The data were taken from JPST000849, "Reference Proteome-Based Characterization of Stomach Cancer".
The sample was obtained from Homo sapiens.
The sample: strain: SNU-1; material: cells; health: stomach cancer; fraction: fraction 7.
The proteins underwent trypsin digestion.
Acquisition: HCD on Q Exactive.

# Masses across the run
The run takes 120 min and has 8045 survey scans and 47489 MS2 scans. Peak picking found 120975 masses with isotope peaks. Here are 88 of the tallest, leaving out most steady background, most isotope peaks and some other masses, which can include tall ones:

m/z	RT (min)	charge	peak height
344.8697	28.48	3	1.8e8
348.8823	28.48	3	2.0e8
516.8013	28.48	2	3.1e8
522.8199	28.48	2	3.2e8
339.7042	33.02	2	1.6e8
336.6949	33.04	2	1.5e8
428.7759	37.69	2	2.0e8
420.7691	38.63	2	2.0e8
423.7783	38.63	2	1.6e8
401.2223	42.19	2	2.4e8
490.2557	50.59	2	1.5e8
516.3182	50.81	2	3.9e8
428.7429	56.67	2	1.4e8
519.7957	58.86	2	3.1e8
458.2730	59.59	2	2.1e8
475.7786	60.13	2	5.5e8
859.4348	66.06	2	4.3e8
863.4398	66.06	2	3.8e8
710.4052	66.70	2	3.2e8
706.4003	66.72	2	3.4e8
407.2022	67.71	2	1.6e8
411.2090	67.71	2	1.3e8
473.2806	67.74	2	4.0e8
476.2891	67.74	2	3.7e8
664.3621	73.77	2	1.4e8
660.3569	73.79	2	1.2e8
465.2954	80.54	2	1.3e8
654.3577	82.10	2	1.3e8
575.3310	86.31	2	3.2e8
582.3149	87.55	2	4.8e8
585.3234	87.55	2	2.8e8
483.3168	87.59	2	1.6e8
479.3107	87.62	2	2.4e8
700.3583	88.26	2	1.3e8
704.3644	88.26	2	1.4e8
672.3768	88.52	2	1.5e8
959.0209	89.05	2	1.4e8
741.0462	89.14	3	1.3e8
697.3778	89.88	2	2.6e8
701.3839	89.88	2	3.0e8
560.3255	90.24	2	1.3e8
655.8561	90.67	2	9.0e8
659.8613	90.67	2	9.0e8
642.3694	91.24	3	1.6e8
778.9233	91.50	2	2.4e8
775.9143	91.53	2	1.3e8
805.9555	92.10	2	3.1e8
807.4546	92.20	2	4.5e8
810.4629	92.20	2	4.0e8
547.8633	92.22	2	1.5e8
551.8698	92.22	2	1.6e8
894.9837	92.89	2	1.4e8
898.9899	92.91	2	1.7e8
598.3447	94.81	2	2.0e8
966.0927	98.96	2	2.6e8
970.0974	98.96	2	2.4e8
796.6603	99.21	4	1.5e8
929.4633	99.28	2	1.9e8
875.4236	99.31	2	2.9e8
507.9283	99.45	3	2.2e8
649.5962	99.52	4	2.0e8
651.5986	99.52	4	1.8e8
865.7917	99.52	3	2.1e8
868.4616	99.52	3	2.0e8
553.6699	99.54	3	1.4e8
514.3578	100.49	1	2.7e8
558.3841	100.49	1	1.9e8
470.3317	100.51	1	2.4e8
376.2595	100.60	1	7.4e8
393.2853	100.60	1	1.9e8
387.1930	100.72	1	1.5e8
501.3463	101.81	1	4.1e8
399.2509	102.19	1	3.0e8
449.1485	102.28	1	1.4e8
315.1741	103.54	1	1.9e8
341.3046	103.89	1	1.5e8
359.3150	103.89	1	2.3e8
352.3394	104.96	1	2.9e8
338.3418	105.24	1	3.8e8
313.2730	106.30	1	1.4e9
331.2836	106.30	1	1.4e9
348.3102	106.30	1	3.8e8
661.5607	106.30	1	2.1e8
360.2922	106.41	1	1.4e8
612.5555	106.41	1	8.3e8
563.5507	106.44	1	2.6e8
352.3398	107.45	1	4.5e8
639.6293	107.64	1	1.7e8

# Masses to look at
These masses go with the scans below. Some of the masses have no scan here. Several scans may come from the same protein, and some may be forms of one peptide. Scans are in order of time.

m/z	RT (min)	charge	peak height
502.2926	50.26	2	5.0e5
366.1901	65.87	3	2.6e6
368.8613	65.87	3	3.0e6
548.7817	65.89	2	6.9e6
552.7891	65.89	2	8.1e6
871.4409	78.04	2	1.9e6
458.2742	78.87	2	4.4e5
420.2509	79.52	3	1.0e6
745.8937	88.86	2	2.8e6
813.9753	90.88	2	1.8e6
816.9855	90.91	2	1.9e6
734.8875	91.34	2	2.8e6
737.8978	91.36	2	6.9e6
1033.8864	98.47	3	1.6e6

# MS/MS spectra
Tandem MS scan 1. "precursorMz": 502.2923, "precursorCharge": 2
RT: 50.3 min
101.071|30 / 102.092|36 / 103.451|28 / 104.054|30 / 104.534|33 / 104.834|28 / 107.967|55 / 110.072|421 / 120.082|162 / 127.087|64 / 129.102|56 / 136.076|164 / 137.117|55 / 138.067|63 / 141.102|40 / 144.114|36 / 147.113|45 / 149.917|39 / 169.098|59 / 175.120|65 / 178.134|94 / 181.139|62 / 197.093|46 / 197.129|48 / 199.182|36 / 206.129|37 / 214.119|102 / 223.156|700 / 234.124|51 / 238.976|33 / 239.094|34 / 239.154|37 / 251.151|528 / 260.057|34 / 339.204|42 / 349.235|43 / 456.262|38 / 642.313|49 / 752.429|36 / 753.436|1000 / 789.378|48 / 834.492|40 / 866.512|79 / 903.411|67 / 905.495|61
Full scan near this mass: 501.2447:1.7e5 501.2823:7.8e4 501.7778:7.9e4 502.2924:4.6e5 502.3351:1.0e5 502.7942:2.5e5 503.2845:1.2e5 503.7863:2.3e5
Interpreted peaks: no ion series assigned
Candidate: unidentified

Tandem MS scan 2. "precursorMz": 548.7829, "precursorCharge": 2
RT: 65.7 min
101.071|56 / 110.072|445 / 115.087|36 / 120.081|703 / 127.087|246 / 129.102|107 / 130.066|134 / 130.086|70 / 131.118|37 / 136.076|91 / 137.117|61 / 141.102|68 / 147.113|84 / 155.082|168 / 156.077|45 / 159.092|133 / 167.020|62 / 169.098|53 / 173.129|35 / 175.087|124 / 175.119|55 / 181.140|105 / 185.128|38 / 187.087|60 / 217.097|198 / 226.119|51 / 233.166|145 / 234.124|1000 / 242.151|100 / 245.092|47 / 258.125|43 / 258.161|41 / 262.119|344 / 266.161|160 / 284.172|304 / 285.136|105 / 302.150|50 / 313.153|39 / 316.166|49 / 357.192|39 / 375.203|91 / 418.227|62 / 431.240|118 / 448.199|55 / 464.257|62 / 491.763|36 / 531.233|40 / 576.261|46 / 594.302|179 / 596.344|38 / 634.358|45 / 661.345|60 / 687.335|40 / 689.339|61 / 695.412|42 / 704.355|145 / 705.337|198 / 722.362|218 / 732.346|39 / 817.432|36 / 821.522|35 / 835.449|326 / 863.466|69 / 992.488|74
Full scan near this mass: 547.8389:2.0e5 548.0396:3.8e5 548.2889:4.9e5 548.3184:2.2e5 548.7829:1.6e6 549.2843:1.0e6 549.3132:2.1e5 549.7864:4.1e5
Interpreted peaks: immonium Q = 101.071; immonium H = 110.072; immonium F = 120.081; y1-H2O+ = 129.102; y1-NH3+ = 130.086; immonium Y = 136.076; y1+ = 147.113; a2+ = 234.124; internal IQ = 242.151; b2-NH3+ = 245.092; b2+ = 262.119; y2-H2O+ = 266.161; y2+ = 284.172; internal FH = 285.136; b3-H2O+ = 357.192; b3+ = 375.203; y6++ = 418.227; y3+ = 431.240; internal YFH = 448.199; y7++ = 491.763; internal QYFH = 576.261; y4+ = 594.302; y5-NH3+ = 705.337; y5+ = 722.362; y6+ = 835.449
Candidate: NFIQYFHK (prob. 99%)

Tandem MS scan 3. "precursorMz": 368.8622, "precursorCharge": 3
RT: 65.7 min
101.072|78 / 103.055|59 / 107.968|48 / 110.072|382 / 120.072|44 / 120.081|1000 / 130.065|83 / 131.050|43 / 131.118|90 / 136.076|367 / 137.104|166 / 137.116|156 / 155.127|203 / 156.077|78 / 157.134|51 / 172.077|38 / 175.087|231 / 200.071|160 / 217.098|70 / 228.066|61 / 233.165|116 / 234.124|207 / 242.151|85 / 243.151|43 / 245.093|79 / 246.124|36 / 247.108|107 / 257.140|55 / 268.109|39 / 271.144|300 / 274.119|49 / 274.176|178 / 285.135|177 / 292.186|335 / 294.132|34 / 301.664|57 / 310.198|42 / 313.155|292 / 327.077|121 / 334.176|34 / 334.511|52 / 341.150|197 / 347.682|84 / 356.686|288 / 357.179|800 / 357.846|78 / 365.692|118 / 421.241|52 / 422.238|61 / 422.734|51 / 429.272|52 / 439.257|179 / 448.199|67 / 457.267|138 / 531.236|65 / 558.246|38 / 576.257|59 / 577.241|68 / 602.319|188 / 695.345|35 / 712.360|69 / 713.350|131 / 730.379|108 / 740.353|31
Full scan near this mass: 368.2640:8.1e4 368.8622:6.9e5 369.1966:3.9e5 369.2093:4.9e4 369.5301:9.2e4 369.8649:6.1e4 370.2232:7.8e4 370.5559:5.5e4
Compared with scan 2, the neutral mass is about 8.01 Da heavier. Moved by the same mass: scan 2's y1+ to 155.127, y2+ to 292.186, y3+ to 439.257, y4+ to 602.319, y5+ to 730.379.
Interpreted peaks: immonium Q = 101.072; immonium H = 110.072; immonium F = 120.081; immonium Y = 136.076; y1-H2O+ = 137.116; y1+ = 155.127; a2+ = 234.124; internal IQ = 242.151; b2-NH3+ = 245.093; internal FH-CO = 257.140; y2-H2O+ = 274.176; internal FH = 285.135; y2+ = 292.186; y4++ = 301.664; y5-NH3++ = 357.179; y5++ = 365.692; y6++ = 422.238; y3+ = 439.257; internal YFH = 448.199; internal QYFH = 576.257; y4+ = 602.319; y5-NH3+ = 713.350; y5+ = 730.379
Candidate: NFIQYFHK[+8.0142] (prob. 99%)

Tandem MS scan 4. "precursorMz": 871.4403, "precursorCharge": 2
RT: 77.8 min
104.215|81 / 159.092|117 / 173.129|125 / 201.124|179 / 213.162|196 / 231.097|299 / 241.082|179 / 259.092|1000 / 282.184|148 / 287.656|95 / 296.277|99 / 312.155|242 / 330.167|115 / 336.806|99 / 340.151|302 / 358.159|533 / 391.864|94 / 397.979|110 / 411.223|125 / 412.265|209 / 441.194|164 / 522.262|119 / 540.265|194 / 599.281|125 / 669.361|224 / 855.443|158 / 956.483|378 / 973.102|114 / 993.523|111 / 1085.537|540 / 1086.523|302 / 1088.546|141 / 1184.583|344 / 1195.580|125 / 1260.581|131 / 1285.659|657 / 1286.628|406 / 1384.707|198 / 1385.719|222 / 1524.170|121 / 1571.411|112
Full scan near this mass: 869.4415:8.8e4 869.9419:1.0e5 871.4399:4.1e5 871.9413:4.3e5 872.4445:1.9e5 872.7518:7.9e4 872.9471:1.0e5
Interpreted peaks: immonium W = 159.092; internal VT-CO = 173.129; internal VT = 201.124; a2+ = 231.097; b2-H2O+ = 241.082; b2+ = 259.092; a3+ = 330.167; b3-H2O+ = 340.151; b3+ = 358.159; y4+ = 412.265; b5-H2O+ = 540.265; y6+ = 669.361; y7+ = 855.443; y8+ = 956.483; y9+ = 1085.537; y10+ = 1184.583; y11+ = 1285.659; y12+ = 1384.707; y12+ 13C = 1385.719
Candidate: EEVVTVETWQEGSLK[+8.0142] (prob. 99%)

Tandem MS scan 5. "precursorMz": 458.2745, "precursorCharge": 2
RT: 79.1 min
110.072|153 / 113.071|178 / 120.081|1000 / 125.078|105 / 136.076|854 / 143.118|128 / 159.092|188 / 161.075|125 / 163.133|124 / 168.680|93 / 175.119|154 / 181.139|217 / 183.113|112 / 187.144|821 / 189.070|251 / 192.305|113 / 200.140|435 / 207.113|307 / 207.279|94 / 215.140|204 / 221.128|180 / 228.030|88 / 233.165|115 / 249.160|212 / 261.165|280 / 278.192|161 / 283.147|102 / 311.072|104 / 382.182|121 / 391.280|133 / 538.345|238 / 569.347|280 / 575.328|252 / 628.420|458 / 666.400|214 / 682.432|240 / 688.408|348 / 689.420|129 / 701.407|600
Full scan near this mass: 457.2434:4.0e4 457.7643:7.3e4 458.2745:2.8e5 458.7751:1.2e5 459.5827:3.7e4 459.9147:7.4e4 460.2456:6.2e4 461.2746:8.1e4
Interpreted peaks: immonium F = 120.081; immonium Y = 136.076; y1+ = 181.139; a2+ = 187.144; b2+ = 215.140; y2-NH3+ = 261.165; y2+ = 278.192; y3+ = 391.280; y4+ = 538.345; y5+ = 701.407
Candidate: TLYFLPR[+6.0201] (prob. 99%)

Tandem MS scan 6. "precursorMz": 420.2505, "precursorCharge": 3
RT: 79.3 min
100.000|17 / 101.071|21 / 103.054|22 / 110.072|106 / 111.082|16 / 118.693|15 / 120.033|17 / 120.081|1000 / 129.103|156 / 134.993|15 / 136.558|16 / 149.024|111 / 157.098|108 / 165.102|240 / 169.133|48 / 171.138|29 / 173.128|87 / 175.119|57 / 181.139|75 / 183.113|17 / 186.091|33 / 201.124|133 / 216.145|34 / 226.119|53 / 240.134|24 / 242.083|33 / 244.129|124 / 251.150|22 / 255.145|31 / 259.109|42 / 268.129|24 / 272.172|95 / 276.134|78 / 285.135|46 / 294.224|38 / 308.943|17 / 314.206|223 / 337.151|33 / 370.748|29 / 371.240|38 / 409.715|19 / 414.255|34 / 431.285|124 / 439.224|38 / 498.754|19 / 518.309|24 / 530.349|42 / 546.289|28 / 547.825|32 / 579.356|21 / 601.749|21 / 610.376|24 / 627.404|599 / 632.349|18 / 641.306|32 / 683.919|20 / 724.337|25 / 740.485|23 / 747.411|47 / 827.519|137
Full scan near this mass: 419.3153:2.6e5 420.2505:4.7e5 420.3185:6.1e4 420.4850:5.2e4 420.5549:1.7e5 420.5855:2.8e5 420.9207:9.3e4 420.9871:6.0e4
Interpreted peaks: immonium Q = 101.071; immonium H = 110.072; immonium F = 120.081; internal GV-CO = 129.103; internal GV = 157.098; internal SL-CO = 173.128; y1+ = 181.139; internal SL-H2O = 183.113; internal SL = 201.124; y3++ = 216.145; internal GVS-H2O = 226.119; internal GVS = 244.129; internal HL = 251.150; b2-NH3+ = 259.109; b2+ = 276.134; y2+ = 294.224; y5++ = 314.206; y6++ = 370.748; y3+ = 431.285; y4+ = 530.349; y10-NH3++ = 547.825; y5-NH3+ = 610.376; y5+ = 627.404; y6+ = 740.485; y7+ = 827.519
Candidate: FQGVSLPVHLR[+6.0201] (prob. 99%)

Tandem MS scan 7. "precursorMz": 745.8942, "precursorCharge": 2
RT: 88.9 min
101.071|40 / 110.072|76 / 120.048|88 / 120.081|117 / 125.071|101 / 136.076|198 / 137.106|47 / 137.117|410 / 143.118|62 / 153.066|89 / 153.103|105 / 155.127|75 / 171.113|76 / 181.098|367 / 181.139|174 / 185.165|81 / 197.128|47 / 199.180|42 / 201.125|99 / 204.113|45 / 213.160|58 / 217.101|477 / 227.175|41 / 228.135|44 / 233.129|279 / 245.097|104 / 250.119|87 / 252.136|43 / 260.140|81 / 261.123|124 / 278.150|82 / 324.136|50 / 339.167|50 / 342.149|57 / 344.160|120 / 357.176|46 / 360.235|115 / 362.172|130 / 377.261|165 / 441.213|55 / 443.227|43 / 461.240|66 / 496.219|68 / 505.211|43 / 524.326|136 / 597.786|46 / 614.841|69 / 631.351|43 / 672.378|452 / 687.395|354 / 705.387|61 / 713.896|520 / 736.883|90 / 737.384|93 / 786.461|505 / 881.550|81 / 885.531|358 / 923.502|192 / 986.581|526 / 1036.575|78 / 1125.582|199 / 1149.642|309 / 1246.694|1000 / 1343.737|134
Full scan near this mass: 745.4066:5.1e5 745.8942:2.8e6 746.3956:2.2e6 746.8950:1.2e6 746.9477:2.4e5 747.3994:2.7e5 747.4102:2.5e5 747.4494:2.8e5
Interpreted peaks: a1+ = 120.048; immonium F = 120.081; immonium Y = 136.076; b2-CH4SO+ = 181.098; y1+ = 181.139; internal PV = 197.128; internal TV = 201.125; a2+ = 217.101; internal PY-CO = 233.129; b2+ = 245.097; internal PY = 261.123; b3-CH4SO+ = 278.150; b3-H2O+ = 324.136; b3+ = 342.149; internal PYT-H2O = 344.160; y3-NH3+ = 360.235; internal PYT = 362.172; y3+ = 377.261; b4-CH4SO+ = 441.213; internal PYTV = 461.240; b4+ = 505.211; y4+ = 524.326; y10-H2O++ = 614.841; y11++ = 672.378; y5+ = 687.395; parent-CH4SO++ = 713.896; parent-H2O++ = 736.883; parent-NH3++ = 737.384; y6+ = 786.461; y7+ = 885.531; y8+ = 986.581; y9+ = 1149.642; y10+ = 1246.694; y11+ = 1343.737
Candidate: M[+15.9949]PPYTVVYFPVR[+6.0201] (prob. 99%)

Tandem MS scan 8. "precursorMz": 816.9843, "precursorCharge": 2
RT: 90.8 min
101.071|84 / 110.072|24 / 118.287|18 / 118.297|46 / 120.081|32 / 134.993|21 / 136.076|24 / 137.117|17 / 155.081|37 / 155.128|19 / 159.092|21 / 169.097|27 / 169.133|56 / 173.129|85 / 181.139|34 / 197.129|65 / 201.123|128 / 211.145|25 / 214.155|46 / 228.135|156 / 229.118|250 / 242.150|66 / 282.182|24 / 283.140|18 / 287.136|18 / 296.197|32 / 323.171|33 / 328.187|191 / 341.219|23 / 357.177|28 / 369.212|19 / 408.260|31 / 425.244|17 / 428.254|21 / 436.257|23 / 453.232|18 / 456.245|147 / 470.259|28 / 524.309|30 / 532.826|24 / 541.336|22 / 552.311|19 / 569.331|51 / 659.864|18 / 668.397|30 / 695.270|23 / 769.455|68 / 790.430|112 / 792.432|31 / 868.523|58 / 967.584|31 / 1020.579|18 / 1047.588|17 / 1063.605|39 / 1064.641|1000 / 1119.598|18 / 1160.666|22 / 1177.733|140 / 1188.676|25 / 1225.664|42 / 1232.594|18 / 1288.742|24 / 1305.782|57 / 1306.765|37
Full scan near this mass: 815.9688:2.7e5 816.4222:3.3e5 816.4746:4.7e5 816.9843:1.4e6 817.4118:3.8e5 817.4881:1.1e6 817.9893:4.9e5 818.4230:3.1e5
Interpreted peaks: immonium Q = 101.071; internal PV-CO = 169.133; y1+ = 181.139; internal PV = 197.129; a2+ = 201.123; internal LP = 211.145; internal QL-CO = 214.155; internal VQ = 228.135; b2+ = 229.118; internal QL = 242.150; internal PVV = 296.197; b3+ = 328.187; internal LVQ = 341.219; a4+ = 428.254; b4+ = 456.245; y10-NH3++ = 524.309; y10++ = 532.826; a5+ = 541.336; b5-NH3+ = 552.311; b5+ = 569.331; y6+ = 668.397; y7+ = 769.455; y8+ = 868.523; y9+ = 967.584; y10+ = 1064.641; y11+ = 1177.733; y12-NH3+ = 1288.742; y12+ = 1305.782
Candidate: DLVQLPVVTSSTIVR[+6.0201] (prob. 99%)

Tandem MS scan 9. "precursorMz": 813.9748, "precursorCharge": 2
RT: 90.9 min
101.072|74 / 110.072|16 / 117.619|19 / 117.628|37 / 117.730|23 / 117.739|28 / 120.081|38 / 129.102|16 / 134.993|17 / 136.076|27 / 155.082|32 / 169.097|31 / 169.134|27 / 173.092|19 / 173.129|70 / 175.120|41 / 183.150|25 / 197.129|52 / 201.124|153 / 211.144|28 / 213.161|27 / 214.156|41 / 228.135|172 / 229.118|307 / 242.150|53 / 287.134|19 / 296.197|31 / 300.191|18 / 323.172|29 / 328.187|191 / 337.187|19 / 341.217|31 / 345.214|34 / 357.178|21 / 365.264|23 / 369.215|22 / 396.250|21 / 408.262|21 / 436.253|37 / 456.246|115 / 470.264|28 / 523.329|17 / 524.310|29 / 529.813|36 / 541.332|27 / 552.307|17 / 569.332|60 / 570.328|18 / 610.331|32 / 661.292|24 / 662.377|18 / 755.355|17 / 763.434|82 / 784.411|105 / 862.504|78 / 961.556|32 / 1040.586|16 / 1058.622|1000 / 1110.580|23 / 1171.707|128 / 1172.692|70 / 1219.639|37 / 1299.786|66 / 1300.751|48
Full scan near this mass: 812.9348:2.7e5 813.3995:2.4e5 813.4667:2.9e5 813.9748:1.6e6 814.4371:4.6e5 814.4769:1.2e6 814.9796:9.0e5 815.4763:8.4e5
Relative to scan 8, this peptide measures about 6.02 Da lighter. Shared peaks include that scan's b2+, b3+, b4+ and b5+. Moved by the same mass: that scan's y1+ to 175.120, y6+ to 662.377, y7+ to 763.434, y8+ to 862.504, y9+ to 961.556.
Interpreted peaks: immonium Q = 101.072; internal PV-CO = 169.134; y1+ = 175.120; internal LP-CO = 183.150; internal PV = 197.129; a2+ = 201.124; internal LP = 211.144; internal LV = 213.161; internal QL-CO = 214.156; internal VQ = 228.135; b2+ = 229.118; internal QL = 242.150; internal PVV = 296.197; a3+ = 300.191; b3+ = 328.187; internal LVQ = 341.217; b4+ = 456.246; y10++ = 529.813; a5+ = 541.332; b5-NH3+ = 552.307; b5+ = 569.332; y6+ = 662.377; y7+ = 763.434; y8+ = 862.504; y9+ = 961.556; y10+ = 1058.622; y11+ = 1171.707
Candidate: DLVQLPVVTSSTIVR (prob. 99%)

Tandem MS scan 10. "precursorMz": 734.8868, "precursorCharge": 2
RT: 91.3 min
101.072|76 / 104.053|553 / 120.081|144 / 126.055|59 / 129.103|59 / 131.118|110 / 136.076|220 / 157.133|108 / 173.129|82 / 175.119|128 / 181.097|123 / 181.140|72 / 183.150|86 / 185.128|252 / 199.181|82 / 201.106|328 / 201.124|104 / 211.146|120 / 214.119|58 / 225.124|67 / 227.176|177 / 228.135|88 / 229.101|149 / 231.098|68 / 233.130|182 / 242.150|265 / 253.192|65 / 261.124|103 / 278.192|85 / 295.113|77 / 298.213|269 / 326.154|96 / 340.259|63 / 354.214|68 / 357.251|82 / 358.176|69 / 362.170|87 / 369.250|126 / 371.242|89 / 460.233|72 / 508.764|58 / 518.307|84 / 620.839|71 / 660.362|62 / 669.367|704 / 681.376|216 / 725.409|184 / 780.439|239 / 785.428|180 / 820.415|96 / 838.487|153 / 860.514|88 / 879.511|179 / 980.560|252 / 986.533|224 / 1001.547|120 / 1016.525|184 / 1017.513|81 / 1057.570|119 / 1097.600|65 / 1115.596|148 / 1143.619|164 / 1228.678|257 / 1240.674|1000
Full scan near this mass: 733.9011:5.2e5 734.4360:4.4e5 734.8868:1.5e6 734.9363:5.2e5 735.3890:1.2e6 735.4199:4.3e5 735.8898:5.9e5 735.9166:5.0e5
Interpreted peaks: immonium M = 104.053; immonium F = 120.081; immonium Y = 136.076; internal TV-CO = 173.129; y1+ = 175.119; a2+ = 201.106; internal TV = 201.124; b2+ = 229.101; internal PY-CO = 233.130; internal PY = 261.124; b3+ = 326.154; y3-NH3+ = 354.214; internal PPY = 358.176; internal PYT = 362.170; y3+ = 371.242; y4+ = 518.307; y10++ = 620.839; y11-H2O++ = 660.362; y11++ = 669.367; y5+ = 681.376; y6+ = 780.439; y7+ = 879.511; y8+ = 980.560; y9+ = 1143.619; y10+ = 1240.674
Candidate: MPPYTVVYFPVR (prob. 99%)

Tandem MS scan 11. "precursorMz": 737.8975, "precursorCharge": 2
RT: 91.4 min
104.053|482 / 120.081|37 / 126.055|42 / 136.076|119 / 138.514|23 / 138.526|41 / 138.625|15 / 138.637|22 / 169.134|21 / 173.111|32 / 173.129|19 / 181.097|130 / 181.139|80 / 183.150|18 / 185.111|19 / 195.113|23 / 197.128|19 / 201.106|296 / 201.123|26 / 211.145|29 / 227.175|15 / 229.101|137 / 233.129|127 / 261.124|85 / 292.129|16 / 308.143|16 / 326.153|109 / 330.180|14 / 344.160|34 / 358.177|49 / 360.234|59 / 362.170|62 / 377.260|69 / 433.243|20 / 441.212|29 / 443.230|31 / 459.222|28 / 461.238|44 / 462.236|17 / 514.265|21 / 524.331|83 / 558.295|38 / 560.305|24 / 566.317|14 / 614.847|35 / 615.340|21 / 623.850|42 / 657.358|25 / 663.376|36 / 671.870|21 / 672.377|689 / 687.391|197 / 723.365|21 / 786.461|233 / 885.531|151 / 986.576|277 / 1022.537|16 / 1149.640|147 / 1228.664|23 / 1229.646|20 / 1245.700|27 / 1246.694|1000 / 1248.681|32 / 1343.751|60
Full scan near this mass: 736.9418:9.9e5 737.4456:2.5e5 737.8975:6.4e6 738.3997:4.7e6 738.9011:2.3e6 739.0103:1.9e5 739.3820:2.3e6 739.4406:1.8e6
Against scan 10, the neutral mass is about 6.02 Da heavier. Shared peaks include that scan's b2+ and b3+. Shifted by that mass: that scan's y1+ to 181.139, y3+ to 377.260, y4+ to 524.331, y5+ to 687.391, y6+ to 786.461.
Interpreted peaks: immonium M = 104.053; immonium F = 120.081; immonium Y = 136.076; internal PV-CO = 169.134; internal TV-CO = 173.129; y1+ = 181.139; internal PP = 195.113; internal PV = 197.128; a2+ = 201.106; internal TV = 201.123; b2+ = 229.101; internal PY-CO = 233.129; internal PY = 261.124; b3-H2O+ = 308.143; b3+ = 326.153; internal PYT-H2O = 344.160; internal PPY = 358.177; y3-NH3+ = 360.234; internal PYT = 362.170; y3+ = 377.260; internal PPYT = 459.222; internal PYTV = 461.238; y4+ = 524.331; internal PPYTV = 558.295; internal PYTVV = 560.305; y9-H2O++ = 566.317; y10-H2O++ = 614.847; y10-NH3++ = 615.340; y10++ = 623.850; internal PPYTVV = 657.358; y11-H2O++ = 663.376; y11++ = 672.377; y5+ = 687.391; y6+ = 786.461; y7+ = 885.531; y8+ = 986.576; y9+ = 1149.640; y10+ = 1246.694; y11+ = 1343.751
Candidate: MPPYTVVYFPVR[+6.0201] (prob. 99%)

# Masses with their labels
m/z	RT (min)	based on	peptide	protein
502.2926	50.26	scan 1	unknown	-
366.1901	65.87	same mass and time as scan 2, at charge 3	NFIQYFHK	EIF3L
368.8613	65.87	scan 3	NFIQYFHK[+8.0142]	EIF3L
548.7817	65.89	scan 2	NFIQYFHK	EIF3L
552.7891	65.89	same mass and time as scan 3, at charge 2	NFIQYFHK[+8.0142]	EIF3L
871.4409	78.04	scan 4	EEVVTVETWQEGSLK[+8.0142]	GSTP1
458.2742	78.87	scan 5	TLYFLPR[+6.0201]	POLA1
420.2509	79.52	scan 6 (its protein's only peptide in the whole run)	FQGVSLPVHLR[+6.0201]	MRPL39 (rests on one peptide)
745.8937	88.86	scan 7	M[+15.9949]PPYTVVYFPVR[+6.0201]	GSTP1
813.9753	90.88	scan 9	DLVQLPVVTSSTIVR	SEC24A
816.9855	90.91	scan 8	DLVQLPVVTSSTIVR[+6.0201]	SEC24A
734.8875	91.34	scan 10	MPPYTVVYFPVR	GSTP1
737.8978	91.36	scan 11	MPPYTVVYFPVR[+6.0201]	GSTP1
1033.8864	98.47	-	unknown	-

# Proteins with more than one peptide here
- Scans 4, 7, 10 and 11: 2 peptides of Glutathione S-transferase P (GSTP1, P09211). These scans cover residues 1-12 and 31-45 of its 210 residues.